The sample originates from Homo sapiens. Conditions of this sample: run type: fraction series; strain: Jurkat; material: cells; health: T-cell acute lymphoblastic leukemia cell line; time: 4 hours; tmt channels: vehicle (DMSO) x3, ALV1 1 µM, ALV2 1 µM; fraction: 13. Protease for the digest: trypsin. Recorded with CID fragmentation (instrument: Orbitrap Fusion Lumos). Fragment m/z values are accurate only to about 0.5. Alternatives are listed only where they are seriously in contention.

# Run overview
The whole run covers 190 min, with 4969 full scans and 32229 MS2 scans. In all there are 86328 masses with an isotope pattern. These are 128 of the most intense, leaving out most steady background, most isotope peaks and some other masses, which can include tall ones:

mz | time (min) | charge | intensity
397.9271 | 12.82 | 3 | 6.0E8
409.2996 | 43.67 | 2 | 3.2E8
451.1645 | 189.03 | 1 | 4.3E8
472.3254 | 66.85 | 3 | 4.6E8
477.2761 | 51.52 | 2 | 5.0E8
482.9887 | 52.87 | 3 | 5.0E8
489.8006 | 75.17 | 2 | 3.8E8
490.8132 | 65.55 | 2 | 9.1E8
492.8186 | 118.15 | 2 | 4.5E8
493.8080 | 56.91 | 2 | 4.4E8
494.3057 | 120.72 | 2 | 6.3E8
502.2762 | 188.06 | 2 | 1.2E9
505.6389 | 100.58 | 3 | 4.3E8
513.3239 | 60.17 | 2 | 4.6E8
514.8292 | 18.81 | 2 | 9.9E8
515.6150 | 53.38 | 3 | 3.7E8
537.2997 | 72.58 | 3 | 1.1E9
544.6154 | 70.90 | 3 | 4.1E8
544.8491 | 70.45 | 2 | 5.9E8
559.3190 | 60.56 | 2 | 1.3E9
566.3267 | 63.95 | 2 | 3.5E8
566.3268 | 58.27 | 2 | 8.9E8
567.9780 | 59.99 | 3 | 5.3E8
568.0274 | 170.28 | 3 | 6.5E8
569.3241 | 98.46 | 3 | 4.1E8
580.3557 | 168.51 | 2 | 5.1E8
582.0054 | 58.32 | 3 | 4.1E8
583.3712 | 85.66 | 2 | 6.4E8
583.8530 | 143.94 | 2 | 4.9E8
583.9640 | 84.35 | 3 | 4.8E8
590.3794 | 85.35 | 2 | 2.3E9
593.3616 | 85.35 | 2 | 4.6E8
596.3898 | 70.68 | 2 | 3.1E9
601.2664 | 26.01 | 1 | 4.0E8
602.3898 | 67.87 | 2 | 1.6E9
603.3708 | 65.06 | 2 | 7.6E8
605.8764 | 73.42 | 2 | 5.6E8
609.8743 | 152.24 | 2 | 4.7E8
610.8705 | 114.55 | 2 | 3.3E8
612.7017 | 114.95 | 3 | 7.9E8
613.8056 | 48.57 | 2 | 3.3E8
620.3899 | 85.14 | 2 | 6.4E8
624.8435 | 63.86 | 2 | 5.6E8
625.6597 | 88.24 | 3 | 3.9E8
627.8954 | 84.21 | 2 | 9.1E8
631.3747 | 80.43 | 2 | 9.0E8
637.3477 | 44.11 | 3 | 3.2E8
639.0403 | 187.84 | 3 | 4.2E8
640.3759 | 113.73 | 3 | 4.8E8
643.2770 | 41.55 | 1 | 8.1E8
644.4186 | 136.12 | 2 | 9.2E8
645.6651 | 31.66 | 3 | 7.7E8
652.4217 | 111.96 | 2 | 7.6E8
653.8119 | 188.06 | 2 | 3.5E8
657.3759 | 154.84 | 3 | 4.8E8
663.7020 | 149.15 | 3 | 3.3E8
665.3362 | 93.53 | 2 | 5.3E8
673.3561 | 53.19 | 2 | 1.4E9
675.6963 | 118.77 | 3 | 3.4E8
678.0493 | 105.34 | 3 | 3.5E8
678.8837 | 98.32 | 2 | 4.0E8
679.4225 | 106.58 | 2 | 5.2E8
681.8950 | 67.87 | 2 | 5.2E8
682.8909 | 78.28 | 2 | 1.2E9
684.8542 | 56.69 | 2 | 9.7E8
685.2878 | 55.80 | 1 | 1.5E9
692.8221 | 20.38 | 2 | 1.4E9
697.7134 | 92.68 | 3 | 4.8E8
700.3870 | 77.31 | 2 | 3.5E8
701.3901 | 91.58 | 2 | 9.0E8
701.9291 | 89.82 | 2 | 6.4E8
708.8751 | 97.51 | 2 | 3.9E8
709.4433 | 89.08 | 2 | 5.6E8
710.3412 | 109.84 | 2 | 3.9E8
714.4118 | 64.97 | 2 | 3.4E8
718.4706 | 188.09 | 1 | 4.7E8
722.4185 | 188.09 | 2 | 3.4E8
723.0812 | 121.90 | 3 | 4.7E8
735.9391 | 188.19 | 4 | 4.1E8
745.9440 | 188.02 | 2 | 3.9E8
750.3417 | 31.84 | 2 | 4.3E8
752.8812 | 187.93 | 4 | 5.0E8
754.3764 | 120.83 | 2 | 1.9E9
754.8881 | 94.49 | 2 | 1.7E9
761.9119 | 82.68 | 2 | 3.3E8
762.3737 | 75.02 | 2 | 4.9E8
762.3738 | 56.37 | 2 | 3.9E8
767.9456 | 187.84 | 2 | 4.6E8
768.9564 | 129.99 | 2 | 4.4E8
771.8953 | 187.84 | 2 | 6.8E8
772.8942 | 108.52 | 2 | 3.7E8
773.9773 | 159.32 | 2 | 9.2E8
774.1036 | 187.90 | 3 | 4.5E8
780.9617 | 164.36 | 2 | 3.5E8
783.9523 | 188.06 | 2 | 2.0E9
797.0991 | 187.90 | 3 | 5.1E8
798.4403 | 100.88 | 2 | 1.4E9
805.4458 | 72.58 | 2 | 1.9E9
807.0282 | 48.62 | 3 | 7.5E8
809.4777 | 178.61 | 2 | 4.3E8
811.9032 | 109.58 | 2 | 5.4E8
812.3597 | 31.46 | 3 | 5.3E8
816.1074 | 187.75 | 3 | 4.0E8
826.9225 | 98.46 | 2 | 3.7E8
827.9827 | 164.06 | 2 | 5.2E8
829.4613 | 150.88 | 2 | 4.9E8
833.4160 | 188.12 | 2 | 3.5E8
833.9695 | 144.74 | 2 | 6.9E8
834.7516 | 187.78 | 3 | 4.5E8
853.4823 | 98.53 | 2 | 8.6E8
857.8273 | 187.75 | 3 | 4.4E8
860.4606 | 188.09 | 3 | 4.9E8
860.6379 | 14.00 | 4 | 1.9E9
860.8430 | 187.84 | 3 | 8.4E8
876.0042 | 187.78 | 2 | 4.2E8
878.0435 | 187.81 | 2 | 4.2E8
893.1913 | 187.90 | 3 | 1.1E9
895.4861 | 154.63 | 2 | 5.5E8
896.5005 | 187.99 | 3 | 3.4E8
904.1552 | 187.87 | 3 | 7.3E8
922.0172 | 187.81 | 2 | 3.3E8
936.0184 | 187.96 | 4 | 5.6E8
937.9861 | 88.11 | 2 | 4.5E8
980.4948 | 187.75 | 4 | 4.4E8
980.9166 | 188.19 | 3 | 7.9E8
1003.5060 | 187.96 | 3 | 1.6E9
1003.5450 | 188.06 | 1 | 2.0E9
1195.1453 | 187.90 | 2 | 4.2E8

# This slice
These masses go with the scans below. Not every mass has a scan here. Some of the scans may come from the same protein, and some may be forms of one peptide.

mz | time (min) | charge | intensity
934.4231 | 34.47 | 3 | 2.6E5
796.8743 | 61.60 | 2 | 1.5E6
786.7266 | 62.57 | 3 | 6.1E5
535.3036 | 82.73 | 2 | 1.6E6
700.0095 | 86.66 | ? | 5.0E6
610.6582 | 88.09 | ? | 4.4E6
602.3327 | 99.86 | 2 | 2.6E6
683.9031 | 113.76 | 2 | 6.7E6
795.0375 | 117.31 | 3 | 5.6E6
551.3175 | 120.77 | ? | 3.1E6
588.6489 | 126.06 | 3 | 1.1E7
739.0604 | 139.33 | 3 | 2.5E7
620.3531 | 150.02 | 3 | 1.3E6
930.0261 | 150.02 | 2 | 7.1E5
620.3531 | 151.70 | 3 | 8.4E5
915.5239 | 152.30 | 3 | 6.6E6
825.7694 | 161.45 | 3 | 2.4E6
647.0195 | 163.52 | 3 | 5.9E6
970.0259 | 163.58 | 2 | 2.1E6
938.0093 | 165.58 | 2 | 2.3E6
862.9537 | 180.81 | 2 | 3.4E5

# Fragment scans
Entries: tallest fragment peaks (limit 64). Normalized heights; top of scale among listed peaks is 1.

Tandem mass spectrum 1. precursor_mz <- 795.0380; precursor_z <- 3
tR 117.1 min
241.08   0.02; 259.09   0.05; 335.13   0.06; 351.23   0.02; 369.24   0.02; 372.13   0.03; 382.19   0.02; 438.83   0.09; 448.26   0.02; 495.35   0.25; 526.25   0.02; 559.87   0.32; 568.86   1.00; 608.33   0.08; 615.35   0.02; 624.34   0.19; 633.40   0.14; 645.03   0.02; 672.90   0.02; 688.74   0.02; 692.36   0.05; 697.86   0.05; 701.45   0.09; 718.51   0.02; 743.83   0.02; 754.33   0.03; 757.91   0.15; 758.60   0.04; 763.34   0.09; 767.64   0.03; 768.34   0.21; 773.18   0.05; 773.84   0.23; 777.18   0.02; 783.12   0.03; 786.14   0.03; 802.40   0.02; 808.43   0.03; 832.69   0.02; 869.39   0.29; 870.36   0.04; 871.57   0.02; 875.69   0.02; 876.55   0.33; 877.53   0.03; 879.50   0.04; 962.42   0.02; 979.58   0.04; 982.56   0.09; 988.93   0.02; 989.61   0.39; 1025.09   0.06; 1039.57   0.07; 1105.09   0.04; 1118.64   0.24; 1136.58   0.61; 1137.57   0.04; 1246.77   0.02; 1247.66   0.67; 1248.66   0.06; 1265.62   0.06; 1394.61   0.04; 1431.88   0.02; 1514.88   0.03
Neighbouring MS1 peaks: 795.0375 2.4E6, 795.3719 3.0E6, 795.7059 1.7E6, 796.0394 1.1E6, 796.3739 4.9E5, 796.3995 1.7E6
Candidate peptides:
1) (tmt)-QM(ox)EELIEEPGLTC(cam)C(cam)IC(cam)R (confidence 99%)
Matched peaks: 335.13 is y2, 448.26 is y3, 608.33 is y4, 768.34 is y5, 869.39 is y6, 982.56 is y7, 1039.57 is y8, 1136.58 is y9, 568.86 is y9²⁺, 1265.62 is y10, 633.40 is y10²⁺, 1394.61 is y11, 697.86 is y11²⁺, 754.33 is y12²⁺, 763.34 is b4, 876.55 is b5, 438.83 is b5²⁺, 989.61 is b6, 495.35 is b6²⁺, 1118.64 is b7, 1247.66 is b8, 701.45 is b10²⁺, 1514.88 is b11, 757.91 is b11²⁺, 808.43 is b12²⁺, 1025.09 is b15²⁺, 1105.09 is b16²⁺, 615.35 is b8-H2O²⁺, 879.50 is b13-H2O²⁺, 559.87 is b7²⁺ or y9-H2O²⁺, 624.34 is b8²⁺ or y10-H2O²⁺, 870.36 is y6 isotope, 877.53 is b5 isotope, 1137.57 is y9 isotope, 1248.66 is b8 isotope

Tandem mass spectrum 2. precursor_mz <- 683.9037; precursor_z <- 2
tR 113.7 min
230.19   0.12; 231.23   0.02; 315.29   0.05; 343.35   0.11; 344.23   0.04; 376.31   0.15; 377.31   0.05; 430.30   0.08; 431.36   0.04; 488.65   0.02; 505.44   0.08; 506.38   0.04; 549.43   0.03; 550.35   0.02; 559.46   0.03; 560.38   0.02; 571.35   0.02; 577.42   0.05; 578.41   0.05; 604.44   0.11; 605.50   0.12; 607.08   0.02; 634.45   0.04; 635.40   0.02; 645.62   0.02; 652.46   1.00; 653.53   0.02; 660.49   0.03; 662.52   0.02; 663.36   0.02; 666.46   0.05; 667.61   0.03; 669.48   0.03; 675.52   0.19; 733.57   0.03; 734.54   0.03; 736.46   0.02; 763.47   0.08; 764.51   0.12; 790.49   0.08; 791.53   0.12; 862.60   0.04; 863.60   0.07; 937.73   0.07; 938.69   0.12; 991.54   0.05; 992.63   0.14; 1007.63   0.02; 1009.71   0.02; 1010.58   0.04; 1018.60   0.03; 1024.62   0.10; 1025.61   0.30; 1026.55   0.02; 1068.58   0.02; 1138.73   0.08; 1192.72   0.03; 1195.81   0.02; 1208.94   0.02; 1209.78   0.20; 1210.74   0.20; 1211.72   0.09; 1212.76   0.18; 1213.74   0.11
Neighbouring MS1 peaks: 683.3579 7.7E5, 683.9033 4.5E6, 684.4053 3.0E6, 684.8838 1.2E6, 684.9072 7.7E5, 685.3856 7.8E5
Candidate peptides:
1) (tmt)-LSFGEVEK(tmt) (confidence 99%)
Matched peaks: 376.31 is y1, 505.44 is y2, 604.44 is y3, 733.57 is y4, 790.49 is y5, 1024.62 is y7, 343.35 is b1, 430.30 is b2, 577.42 is b3, 634.45 is b4, 763.47 is b5, 862.60 is b6, 991.54 is b7, 559.46 is b3-H2O, 315.29 is a1, 549.43 is a3, 377.31 is y1 isotope

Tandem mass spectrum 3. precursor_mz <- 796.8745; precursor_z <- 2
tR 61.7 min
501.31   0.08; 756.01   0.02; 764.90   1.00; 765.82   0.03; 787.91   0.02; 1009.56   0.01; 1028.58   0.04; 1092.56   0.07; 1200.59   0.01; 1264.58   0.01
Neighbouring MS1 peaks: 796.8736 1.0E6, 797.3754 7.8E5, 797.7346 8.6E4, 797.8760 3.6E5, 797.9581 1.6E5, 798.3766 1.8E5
Candidate peptides:
1) (tmt)-VGDGMNAYM(ox)AYR (confidence 35%)
2) (tmt)-VGDGM(ox)NAYMAYR (confidence 25%)
Positional isomers that this scan does not fully resolve.
Matched peaks (top candidate): 1092.56 is y9, 1264.58 is y11, 501.31 is b3, 787.91 is precursor-H2O²⁺

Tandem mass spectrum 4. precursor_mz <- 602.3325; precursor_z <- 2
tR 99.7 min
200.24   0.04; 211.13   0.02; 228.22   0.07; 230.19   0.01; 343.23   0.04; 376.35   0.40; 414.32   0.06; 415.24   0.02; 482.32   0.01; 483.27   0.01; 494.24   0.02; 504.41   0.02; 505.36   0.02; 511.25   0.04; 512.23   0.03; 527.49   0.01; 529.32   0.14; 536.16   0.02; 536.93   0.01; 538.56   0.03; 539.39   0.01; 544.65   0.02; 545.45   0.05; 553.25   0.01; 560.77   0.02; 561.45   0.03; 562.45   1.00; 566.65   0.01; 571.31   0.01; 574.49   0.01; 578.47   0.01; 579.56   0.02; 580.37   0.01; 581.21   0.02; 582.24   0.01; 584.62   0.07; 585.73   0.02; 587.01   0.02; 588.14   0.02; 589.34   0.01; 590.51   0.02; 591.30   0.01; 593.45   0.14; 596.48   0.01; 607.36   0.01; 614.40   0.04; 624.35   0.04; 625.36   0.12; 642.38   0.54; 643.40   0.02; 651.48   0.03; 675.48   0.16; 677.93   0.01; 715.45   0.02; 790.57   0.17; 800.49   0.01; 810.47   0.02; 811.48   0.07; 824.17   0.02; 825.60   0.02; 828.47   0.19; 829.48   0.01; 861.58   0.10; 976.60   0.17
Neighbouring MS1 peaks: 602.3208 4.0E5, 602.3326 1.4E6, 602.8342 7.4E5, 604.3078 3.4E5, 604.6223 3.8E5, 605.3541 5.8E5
Candidate peptides:
1) NLDADIWK(tmt) (confidence 99%)
Matched peaks: 376.35 is y1, 562.45 is y2, 675.48 is y3, 790.57 is y4, 861.58 is y5, 976.60 is y6, 228.22 is b2, 343.23 is b3, 414.32 is b4, 529.32 is b5, 642.38 is b6, 828.47 is b7, 511.25 is b5-H2O, 624.35 is b6-H2O, 625.36 is b6-NH3, 811.48 is b7-NH3, 200.24 is a2, 614.40 is a6, 593.45 is precursor-H2O²⁺, 415.24 is b4 isotope, 643.40 is b6 isotope, 829.48 is b7 isotope

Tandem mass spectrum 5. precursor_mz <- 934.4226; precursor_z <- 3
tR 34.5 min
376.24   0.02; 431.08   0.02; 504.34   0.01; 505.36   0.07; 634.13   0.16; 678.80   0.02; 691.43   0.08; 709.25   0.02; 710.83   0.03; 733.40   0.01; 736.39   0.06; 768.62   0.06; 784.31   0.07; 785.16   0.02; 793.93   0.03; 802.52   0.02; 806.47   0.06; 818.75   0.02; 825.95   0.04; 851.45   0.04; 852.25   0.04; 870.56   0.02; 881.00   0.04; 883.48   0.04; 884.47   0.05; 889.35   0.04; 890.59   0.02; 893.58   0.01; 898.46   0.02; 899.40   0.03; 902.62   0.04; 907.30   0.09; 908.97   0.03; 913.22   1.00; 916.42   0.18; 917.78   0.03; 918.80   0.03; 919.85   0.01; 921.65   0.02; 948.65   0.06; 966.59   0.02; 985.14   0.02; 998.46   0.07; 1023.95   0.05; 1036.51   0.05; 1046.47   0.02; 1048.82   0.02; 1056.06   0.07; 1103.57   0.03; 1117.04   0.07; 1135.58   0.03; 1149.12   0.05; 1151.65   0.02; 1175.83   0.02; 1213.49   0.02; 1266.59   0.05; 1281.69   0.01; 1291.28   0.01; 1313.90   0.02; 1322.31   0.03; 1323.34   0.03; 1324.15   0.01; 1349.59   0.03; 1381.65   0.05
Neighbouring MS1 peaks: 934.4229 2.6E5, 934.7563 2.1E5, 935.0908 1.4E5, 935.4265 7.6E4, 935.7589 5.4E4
Candidate peptides:
1) (tmt)-SNTPM(ox)GDK(tmt)DDDDDDDADEK(tmt) (confidence 99%)
Matched peaks: 376.24 is y1, 505.36 is y2, 691.43 is y4, 806.47 is y5, 1036.51 is y7, 1266.59 is y9, 634.13 is y9²⁺, 1381.65 is y10, 985.14 is y13²⁺, 1135.58 is y16²⁺, 710.83 is b9²⁺, 768.62 is b10²⁺, 825.95 is b11²⁺, 883.48 is b12²⁺, 998.46 is b14²⁺, 1056.06 is b15²⁺, 1149.12 is b17²⁺

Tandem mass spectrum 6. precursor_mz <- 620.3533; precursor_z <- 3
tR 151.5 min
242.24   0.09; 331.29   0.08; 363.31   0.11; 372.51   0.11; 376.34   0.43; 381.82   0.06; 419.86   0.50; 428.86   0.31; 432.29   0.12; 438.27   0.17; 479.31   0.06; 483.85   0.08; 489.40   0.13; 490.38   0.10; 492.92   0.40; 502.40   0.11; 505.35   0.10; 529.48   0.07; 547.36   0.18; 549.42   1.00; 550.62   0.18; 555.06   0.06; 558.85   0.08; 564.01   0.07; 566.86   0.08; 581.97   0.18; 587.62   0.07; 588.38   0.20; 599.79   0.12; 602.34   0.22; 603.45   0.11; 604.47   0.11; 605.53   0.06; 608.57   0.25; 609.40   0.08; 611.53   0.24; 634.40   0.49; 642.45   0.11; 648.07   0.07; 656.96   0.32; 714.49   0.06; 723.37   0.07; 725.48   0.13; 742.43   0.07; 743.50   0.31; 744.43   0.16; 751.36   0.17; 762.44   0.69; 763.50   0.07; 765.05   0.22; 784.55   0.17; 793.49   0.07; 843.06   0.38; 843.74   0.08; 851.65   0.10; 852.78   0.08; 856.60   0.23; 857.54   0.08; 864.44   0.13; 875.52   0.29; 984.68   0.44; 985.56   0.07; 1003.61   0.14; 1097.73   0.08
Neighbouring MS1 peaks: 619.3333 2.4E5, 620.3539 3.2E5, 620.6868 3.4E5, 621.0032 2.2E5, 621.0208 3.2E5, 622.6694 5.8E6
Candidate peptides:
1) (tmt)-GIELTLQIQSDTGVR (confidence 99%)
Matched peaks: 331.29 is y3, 432.29 is y4, 547.36 is y5, 634.40 is y6, 762.44 is y7, 381.82 is y7²⁺, 875.52 is y8, 438.27 is y8²⁺, 1003.61 is y9, 502.40 is y9²⁺, 558.85 is y10²⁺, 642.45 is b4, 743.50 is b5, 856.60 is b6, 428.86 is b6²⁺, 984.68 is b7, 492.92 is b7²⁺, 1097.73 is b8, 549.42 is b8²⁺, 656.96 is b10²⁺, 714.49 is b11²⁺, 765.05 is b12²⁺, 793.49 is b13²⁺, 843.06 is b14²⁺, 725.48 is b5-H2O, 483.85 is b7-H2O²⁺, 648.07 is b10-H2O²⁺, 784.55 is b13-H2O²⁺, 744.43 is b5 isotope, 763.50 is y7 isotope

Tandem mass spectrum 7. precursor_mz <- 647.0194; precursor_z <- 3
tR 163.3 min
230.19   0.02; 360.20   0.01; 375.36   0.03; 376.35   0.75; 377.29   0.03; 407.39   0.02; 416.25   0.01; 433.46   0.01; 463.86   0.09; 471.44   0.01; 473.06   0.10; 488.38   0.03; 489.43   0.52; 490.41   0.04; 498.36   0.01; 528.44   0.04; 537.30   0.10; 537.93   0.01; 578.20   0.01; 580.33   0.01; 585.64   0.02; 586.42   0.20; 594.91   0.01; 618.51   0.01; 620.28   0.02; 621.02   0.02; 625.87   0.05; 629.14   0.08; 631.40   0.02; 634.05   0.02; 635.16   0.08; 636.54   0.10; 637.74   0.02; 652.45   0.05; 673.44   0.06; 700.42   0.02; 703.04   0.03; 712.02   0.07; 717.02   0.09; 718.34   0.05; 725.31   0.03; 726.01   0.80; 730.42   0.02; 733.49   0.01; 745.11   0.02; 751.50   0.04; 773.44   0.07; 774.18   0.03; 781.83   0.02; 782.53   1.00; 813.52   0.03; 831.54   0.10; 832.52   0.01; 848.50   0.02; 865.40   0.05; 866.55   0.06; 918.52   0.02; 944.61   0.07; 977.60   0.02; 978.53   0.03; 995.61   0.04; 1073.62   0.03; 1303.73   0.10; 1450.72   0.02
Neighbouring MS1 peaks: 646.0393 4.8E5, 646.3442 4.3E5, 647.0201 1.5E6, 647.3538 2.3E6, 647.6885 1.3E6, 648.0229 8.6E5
Candidate peptides:
1) (tmt)-NEISGTLEDDFLK(tmt) (confidence 99%)
Matched peaks: 376.35 is y1, 489.43 is y2, 636.54 is y3, 751.50 is y4, 866.55 is y5, 995.61 is y6, 586.42 is b3, 673.44 is b4, 730.42 is b5, 831.54 is b6, 944.61 is b7, 473.06 is b7²⁺, 1073.62 is b8, 537.30 is b8²⁺, 1303.73 is b10, 652.45 is b10²⁺, 1450.72 is b11, 726.01 is b11²⁺, 782.53 is b12²⁺, 978.53 is y6-NH3, 813.52 is b6-H2O, 407.39 is b6-H2O²⁺, 463.86 is b7-H2O²⁺, 528.44 is b8-H2O²⁺, 717.02 is b11-H2O²⁺, 773.44 is b12-H2O²⁺, 377.29 is y1 isotope, 490.41 is y2 isotope, 832.52 is b6 isotope

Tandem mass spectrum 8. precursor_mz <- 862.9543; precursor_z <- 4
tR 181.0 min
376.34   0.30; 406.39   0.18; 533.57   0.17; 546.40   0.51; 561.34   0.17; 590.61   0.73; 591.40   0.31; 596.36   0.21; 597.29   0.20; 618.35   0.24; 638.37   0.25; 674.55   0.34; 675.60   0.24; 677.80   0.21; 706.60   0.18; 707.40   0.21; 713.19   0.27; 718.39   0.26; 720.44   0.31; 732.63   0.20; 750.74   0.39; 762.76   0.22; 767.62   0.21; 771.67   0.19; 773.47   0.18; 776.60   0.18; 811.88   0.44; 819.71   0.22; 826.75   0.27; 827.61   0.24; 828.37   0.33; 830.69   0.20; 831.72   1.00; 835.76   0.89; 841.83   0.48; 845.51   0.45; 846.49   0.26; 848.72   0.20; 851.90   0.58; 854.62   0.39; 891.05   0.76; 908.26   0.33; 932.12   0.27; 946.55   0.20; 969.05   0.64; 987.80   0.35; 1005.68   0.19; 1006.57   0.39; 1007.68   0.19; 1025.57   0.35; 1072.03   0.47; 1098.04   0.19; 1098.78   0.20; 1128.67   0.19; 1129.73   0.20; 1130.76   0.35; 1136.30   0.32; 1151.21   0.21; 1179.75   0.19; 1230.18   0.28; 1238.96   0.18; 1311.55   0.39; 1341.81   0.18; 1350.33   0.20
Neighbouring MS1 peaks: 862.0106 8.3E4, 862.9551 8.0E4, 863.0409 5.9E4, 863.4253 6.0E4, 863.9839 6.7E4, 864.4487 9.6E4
Candidate peptides:
1) (tmt)-FK(tmt)PAYNPYTEPS(fo)MEVFSYHQGLK(tmt) (confidence 50%)
2) (tmt)-FK(tmt)PAYNPYTEPSMEVFS(fo)YHQGLK(tmt) (confidence 35%)
Positional isomers that this scan does not fully resolve.
Matched peaks (top candidate): 376.34 is y1, 546.40 is y3, 674.55 is y4, 811.88 is y5, 406.39 is y5²⁺, 841.83 is y12²⁺, 1005.68 is y15²⁺, 831.72 is b3, 533.57 is b5²⁺, 1179.75 is b6, 590.61 is b6²⁺, 720.44 is b8²⁺, 835.76 is b10²⁺, 1072.03 is b14²⁺, 987.80 is b21³⁺, 706.60 is a2

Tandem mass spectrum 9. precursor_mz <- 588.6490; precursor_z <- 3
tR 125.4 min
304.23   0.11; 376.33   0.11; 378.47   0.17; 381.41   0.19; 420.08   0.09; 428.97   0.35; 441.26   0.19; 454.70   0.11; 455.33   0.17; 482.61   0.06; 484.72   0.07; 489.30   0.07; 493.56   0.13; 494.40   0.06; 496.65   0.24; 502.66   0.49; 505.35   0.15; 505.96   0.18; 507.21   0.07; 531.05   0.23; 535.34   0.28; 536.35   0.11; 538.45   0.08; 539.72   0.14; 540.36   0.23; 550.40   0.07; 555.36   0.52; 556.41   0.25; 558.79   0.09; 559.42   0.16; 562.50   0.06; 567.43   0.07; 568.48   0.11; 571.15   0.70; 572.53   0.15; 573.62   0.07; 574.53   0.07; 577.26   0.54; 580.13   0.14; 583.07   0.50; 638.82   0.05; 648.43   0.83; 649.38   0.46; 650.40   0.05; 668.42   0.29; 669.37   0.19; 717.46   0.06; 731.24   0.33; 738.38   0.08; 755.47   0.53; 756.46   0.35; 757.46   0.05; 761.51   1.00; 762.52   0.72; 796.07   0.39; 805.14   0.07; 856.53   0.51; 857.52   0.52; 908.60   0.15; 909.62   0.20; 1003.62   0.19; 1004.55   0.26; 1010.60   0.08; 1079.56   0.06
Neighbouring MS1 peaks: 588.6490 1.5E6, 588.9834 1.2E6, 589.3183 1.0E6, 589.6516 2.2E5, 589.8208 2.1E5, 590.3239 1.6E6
Candidate peptides:
1) (tmt)-SSMILFTSLNHER (confidence 99%)
Matched peaks: 304.23 is y2, 441.26 is y3, 555.36 is y4, 668.42 is y5, 755.47 is y6, 378.47 is y6²⁺, 856.53 is y7, 428.97 is y7²⁺, 1003.62 is y8, 502.66 is y8²⁺, 558.79 is y9²⁺, 535.34 is b3, 648.43 is b4, 761.51 is b5, 381.41 is b5²⁺, 908.60 is b6, 505.35 is b7²⁺, 731.24 is b11²⁺, 738.38 is y6-NH3, 376.33 is a2, 454.70 is b6²⁺ or y11³⁺, 583.07 is precursor-H2O³⁺, 536.35 is b3 isotope, 556.41 is y4 isotope, 649.38 is b4 isotope

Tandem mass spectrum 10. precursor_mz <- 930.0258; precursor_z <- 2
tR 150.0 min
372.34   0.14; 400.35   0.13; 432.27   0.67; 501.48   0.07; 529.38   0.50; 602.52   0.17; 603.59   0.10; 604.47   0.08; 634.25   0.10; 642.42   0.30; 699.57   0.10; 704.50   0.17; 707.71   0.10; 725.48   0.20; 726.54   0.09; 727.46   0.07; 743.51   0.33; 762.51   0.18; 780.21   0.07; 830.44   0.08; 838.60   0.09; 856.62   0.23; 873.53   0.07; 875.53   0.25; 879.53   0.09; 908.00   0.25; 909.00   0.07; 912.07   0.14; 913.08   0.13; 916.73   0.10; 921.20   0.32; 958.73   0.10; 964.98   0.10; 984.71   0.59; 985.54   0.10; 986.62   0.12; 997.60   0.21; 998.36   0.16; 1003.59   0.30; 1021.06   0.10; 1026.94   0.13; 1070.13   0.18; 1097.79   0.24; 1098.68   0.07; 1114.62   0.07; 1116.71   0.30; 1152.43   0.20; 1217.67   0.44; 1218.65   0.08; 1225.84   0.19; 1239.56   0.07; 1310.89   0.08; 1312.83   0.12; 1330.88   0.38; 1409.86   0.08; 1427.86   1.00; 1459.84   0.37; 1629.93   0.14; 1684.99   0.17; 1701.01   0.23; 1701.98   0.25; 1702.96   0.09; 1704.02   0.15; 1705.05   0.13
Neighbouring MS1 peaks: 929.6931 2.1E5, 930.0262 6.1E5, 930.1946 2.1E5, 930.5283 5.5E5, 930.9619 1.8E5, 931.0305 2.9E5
Same neutral mass as scan 6, in a different charge state, but 2 min earlier. The peaks in common include scan 6's b6, b7, b8, y4, y6, y7, y8 and y9.
Candidate peptides:
1) (tmt)-GIELTLQIQSDTGVR (confidence 99%)
Matched peaks: 432.27 is y4, 634.25 is y6, 762.51 is y7, 875.53 is y8, 1003.59 is y9, 1116.71 is y10, 1217.67 is y11, 1330.88 is y12, 1459.84 is y13, 400.35 is b2, 529.38 is b3, 642.42 is b4, 743.51 is b5, 856.62 is b6, 984.71 is b7, 1097.79 is b8, 1225.84 is b9, 1312.83 is b10, 1427.86 is b11, 1684.99 is b14, 986.62 is y9-NH3, 725.48 is b5-H2O, 838.60 is b6-H2O, 1409.86 is b11-H2O, 372.34 is a2, 501.48 is a3, 921.20 is precursor-H2O²⁺, 726.54 is b5-H2O isotope, 1218.65 is y11 isotope

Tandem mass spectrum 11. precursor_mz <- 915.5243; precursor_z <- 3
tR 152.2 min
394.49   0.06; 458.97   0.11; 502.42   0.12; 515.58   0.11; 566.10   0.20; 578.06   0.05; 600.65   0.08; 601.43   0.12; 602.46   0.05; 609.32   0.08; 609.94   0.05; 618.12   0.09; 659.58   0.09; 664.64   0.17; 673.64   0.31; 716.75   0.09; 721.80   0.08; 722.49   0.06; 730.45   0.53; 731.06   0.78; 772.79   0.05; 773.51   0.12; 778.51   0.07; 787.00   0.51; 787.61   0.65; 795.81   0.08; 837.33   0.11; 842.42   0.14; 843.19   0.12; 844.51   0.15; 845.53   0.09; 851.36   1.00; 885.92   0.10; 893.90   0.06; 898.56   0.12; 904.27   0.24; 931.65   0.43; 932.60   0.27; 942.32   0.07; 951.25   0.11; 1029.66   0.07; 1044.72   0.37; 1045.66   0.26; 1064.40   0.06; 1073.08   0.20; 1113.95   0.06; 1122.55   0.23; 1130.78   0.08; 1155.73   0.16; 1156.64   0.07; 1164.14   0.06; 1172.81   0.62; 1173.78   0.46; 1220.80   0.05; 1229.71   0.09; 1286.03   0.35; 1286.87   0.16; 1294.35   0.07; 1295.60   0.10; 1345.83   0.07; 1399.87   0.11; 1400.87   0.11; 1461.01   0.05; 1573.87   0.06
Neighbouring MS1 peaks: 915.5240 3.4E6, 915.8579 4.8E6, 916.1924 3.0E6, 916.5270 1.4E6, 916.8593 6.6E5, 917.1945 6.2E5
Candidate peptides:
1) (tmt)-K(tmt)AEELTSQNIQLSNEVTLLR (confidence 99%)
Matched peaks: 502.42 is y4, 601.43 is y5, 730.45 is y6, 844.51 is y7, 931.65 is y8, 1044.72 is y9, 1399.87 is y12, 787.61 is b3, 394.49 is b3²⁺, 458.97 is b4²⁺, 1029.66 is b5, 515.58 is b5²⁺, 1130.78 is b6, 566.10 is b6²⁺, 1345.83 is b8, 673.64 is b8²⁺, 787.00 is b10²⁺, 851.36 is b11²⁺, 951.25 is b13²⁺, 1073.08 is b15²⁺, 1122.55 is b16²⁺, 1155.73 is y10-NH3, 578.06 is y10-H2O²⁺, 942.32 is b13-H2O²⁺, 898.56 is b4-H2O or b12-H2O²⁺, 1172.81 is y10 or b17²⁺, 1286.03 is b19²⁺ or y11, 602.46 is y5 isotope, 845.53 is y7 isotope, 932.60 is y8 isotope, 1045.66 is y9 isotope, 1156.64 is y10-NH3 isotope, 1400.87 is y12 isotope

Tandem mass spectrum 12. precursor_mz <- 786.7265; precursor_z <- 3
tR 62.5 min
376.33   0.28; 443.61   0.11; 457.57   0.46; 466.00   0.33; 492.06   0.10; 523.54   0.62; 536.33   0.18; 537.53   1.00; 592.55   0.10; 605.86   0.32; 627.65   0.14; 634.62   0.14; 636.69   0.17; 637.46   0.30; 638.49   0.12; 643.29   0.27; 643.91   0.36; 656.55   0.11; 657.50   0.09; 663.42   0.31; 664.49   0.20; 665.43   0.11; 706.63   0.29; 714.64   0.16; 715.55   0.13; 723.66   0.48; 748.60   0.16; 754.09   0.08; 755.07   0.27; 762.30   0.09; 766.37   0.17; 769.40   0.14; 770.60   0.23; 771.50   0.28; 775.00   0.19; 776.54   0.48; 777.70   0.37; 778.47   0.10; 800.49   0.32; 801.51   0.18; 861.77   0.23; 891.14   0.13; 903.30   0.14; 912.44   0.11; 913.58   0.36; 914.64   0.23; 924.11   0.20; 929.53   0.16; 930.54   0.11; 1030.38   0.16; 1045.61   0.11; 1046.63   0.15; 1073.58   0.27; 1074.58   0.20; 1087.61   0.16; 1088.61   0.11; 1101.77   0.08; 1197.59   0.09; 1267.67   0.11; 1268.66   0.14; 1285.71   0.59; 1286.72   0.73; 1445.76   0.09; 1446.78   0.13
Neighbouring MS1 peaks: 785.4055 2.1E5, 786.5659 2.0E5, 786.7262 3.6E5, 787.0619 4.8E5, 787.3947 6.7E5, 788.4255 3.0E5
Candidate peptides:
1) (tmt)-AYQALHC(cam)PTGTEYTC(cam)K(tmt) (confidence 99%)
Matched peaks: 376.33 is y1, 536.33 is y2, 637.46 is y3, 800.49 is y4, 929.53 is y5, 1087.61 is y7, 1285.71 is y9, 643.29 is y9²⁺, 1445.76 is y10, 723.66 is y10²⁺, 663.42 is b4, 776.54 is b5, 913.58 is b6, 457.57 is b6²⁺, 1073.58 is b7, 537.53 is b7²⁺, 636.69 is b9²⁺, 861.77 is b13²⁺, 1267.67 is y9-H2O, 1268.66 is y9-NH3, 706.63 is b11-H2O²⁺, 1045.61 is a7, 638.49 is y3 isotope, 801.51 is y4 isotope, 914.64 is b6 isotope, 930.54 is y5 isotope, 1074.58 is b7 isotope, 1088.61 is y7 isotope

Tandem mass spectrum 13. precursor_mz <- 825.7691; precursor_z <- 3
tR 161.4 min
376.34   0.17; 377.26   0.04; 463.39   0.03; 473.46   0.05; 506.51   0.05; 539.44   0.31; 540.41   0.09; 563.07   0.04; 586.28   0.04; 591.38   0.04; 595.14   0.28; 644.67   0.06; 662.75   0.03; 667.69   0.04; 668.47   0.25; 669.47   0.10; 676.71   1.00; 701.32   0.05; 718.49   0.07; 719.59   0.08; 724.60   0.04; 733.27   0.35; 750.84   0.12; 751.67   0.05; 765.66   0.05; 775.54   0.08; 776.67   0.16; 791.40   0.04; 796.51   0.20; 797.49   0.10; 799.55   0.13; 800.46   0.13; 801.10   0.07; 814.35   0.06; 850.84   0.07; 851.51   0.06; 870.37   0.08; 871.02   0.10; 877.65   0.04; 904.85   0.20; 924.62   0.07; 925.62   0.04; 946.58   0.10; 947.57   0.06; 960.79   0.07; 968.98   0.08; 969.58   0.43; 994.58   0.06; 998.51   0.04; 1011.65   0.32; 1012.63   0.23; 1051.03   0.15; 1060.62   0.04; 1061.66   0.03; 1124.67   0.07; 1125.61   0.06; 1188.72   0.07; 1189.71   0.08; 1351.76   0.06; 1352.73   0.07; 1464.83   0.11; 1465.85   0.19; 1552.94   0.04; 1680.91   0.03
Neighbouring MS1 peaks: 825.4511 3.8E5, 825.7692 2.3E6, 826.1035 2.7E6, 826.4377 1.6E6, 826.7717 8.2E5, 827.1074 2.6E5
Candidate peptides:
1) (tmt)-AVNDGLFNQYISQQEYK(tmt) (confidence 99%)
Matched peaks: 376.34 is y1, 539.44 is y2, 668.47 is y3, 796.51 is y4, 924.62 is y5, 1011.65 is y6, 506.51 is y6²⁺, 1124.67 is y7, 563.07 is y7²⁺, 644.67 is y8²⁺, 765.66 is y10²⁺, 799.55 is b6, 946.58 is b7, 1060.62 is b8, 1188.72 is b9, 595.14 is b9²⁺, 1351.76 is b10, 676.71 is b10²⁺, 1464.83 is b11, 733.27 is b11²⁺, 776.67 is b12²⁺, 904.85 is b14²⁺, 968.98 is b15²⁺, 994.58 is y6-NH3, 377.26 is y1 isotope, 540.41 is y2 isotope, 669.47 is y3 isotope, 797.49 is y4 isotope, 925.62 is y5 isotope, 947.57 is b7 isotope, 1012.63 is y6 isotope

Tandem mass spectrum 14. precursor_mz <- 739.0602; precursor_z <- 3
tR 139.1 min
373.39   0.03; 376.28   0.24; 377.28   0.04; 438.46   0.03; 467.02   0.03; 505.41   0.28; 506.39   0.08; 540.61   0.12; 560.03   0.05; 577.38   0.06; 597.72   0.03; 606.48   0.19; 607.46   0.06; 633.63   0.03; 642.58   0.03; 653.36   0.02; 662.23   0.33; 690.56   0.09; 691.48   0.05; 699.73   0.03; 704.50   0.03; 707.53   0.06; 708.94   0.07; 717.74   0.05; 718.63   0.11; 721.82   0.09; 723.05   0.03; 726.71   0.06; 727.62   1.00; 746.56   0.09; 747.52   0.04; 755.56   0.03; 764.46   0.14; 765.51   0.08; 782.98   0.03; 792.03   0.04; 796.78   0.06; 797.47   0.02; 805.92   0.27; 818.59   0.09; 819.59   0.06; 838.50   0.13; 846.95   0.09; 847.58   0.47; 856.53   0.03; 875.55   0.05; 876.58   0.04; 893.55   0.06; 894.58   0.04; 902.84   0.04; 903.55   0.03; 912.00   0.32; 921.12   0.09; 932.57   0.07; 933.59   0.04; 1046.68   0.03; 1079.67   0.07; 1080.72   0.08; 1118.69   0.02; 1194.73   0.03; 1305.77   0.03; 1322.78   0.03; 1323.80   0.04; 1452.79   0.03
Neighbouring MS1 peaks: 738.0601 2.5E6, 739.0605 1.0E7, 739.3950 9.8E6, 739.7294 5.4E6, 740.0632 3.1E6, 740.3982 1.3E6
Candidate peptides:
1) (tmt)-AYLLQNFNEEGTTEK(tmt) (confidence 99%)
Matched peaks: 376.28 is y1, 505.41 is y2, 606.48 is y3, 707.53 is y4, 764.46 is y5, 893.55 is y6, 642.58 is y9²⁺, 577.38 is b3, 818.59 is b5, 932.57 is b6, 1079.67 is b7, 540.61 is b7²⁺, 1322.78 is b9, 662.23 is b9²⁺, 875.55 is y6-H2O, 1305.77 is b9-NH3, 846.95 is b13-H2O²⁺, 690.56 is b4 or y10-H2O²⁺, 377.28 is y1 isotope, 506.39 is y2 isotope, 607.46 is y3 isotope, 765.51 is y5 isotope, 819.59 is b5 isotope, 894.58 is y6 isotope, 933.59 is b6 isotope

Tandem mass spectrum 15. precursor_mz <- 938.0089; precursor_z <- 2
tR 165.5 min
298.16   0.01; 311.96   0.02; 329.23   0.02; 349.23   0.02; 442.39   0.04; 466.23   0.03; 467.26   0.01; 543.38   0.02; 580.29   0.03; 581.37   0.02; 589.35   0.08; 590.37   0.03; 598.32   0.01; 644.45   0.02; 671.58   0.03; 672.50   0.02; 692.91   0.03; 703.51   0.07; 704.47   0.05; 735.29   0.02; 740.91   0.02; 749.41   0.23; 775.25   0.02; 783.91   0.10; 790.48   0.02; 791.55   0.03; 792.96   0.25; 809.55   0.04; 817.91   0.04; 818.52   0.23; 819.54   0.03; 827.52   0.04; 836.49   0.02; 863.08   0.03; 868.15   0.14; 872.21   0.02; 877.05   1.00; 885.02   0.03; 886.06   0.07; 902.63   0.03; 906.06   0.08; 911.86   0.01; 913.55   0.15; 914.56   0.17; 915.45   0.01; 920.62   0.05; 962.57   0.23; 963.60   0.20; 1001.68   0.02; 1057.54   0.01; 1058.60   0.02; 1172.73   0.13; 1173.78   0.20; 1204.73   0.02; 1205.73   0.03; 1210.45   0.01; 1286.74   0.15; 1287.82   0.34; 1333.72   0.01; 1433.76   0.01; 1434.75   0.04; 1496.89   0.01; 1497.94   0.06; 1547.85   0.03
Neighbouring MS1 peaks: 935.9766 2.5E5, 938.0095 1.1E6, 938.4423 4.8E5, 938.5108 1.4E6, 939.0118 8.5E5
Candidate peptides:
1) (tmt)-VLTQM(ox)GSPLNPISSVS (confidence 99%)
Matched peaks: 589.35 is y6, 703.51 is y7, 913.55 is y9, 442.39 is b2, 543.38 is b3, 671.58 is b4, 818.52 is b5, 962.57 is b7, 1172.73 is b9, 1286.74 is b10, 1496.89 is b12, 590.37 is y6 isotope, 819.54 is b5 isotope

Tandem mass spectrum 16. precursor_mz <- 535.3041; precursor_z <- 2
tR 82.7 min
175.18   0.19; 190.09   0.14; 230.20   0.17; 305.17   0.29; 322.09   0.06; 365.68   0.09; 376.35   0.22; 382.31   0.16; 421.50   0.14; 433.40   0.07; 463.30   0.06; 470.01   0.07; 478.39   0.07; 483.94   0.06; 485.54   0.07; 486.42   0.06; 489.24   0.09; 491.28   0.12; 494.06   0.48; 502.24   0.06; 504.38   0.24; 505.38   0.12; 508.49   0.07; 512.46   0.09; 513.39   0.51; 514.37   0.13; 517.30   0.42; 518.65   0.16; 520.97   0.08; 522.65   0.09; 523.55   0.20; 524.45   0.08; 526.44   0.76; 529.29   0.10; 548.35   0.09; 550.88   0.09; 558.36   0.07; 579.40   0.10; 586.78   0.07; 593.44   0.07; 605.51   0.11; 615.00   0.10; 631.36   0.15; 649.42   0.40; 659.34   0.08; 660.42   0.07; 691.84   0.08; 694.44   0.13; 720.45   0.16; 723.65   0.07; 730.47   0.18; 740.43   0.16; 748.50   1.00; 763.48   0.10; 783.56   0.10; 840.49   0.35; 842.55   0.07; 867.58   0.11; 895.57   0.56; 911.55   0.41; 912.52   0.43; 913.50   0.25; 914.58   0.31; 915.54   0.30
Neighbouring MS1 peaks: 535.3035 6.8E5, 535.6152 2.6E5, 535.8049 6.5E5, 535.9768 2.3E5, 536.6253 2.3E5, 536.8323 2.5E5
Candidate peptides:
1) (tmt)-GGFGTVFR (confidence 99%)
Matched peaks: 175.18 is y1, 322.09 is y2, 421.50 is y3, 579.40 is y5, 783.56 is y7, 491.28 is b3, 548.35 is b4, 649.42 is b5, 748.50 is b6, 895.57 is b7, 305.17 is y2-NH3, 504.38 is y4-H2O, 631.36 is b5-H2O, 730.47 is b6-H2O, 463.30 is a3, 526.44 is precursor-H2O²⁺

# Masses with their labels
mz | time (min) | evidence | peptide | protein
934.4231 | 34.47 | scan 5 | (tmt)-SNTPM(ox)GDK(tmt)DDDDDDDADEK(tmt) | UBR4
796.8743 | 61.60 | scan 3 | (tmt)-VGDGMNAYM(ox)AYR (only a guess) | SNX2, if the peptide is right
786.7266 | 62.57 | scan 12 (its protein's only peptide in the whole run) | (tmt)-AYQALHC(cam)PTGTEYTC(cam)K(tmt) | TRIB3 (rests on one peptide)
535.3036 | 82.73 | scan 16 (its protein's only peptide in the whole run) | (tmt)-GGFGTVFR | RIPK3 (rests on one peptide)
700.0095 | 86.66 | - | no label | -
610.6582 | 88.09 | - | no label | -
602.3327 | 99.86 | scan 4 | NLDADIWK(tmt) | UBR4
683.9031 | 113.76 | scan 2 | (tmt)-LSFGEVEK(tmt) | UBR4
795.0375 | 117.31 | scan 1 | (tmt)-QM(ox)EELIEEPGLTC(cam)C(cam)IC(cam)R | UBR4
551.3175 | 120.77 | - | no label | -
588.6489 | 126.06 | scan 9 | (tmt)-SSMILFTSLNHER | ATXN10
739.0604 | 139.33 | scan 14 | (tmt)-AYLLQNFNEEGTTEK(tmt) | UBR4
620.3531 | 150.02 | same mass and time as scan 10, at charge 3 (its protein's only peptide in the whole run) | (tmt)-GIELTLQIQSDTGVR | SHMT1 (rests on one peptide)
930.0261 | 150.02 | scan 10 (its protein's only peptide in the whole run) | (tmt)-GIELTLQIQSDTGVR | SHMT1 (rests on one peptide)
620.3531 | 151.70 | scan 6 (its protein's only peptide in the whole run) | (tmt)-GIELTLQIQSDTGVR | SHMT1 (rests on one peptide)
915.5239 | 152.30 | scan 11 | (tmt)-K(tmt)AEELTSQNIQLSNEVTLLR | ATF7
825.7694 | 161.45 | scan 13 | (tmt)-AVNDGLFNQYISQQEYK(tmt) | MKLN1
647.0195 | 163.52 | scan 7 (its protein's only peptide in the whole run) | (tmt)-NEISGTLEDDFLK(tmt) | NKAPD1 (rests on one peptide)
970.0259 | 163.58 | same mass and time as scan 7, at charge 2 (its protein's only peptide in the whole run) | (tmt)-NEISGTLEDDFLK(tmt) | NKAPD1 (rests on one peptide)
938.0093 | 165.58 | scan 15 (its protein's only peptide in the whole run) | (tmt)-VLTQM(ox)GSPLNPISSVS | SMAD5 (rests on one peptide)
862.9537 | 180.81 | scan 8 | (tmt)-FK(tmt)PAYNPYTEPS(fo)MEVFSYHQGLK(tmt) (only a guess) | FARSA, if the peptide is right

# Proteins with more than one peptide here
- Scans 1, 2, 4, 5 and 14: 5 peptides of E3 ubiquitin-protein ligase UBR4 (UBR4, Q5T4S7). These scans cover residues 1175-1189, 2722-2740, 4623-4630, 4704-4711 and 4826-4842 of its 5183 residues.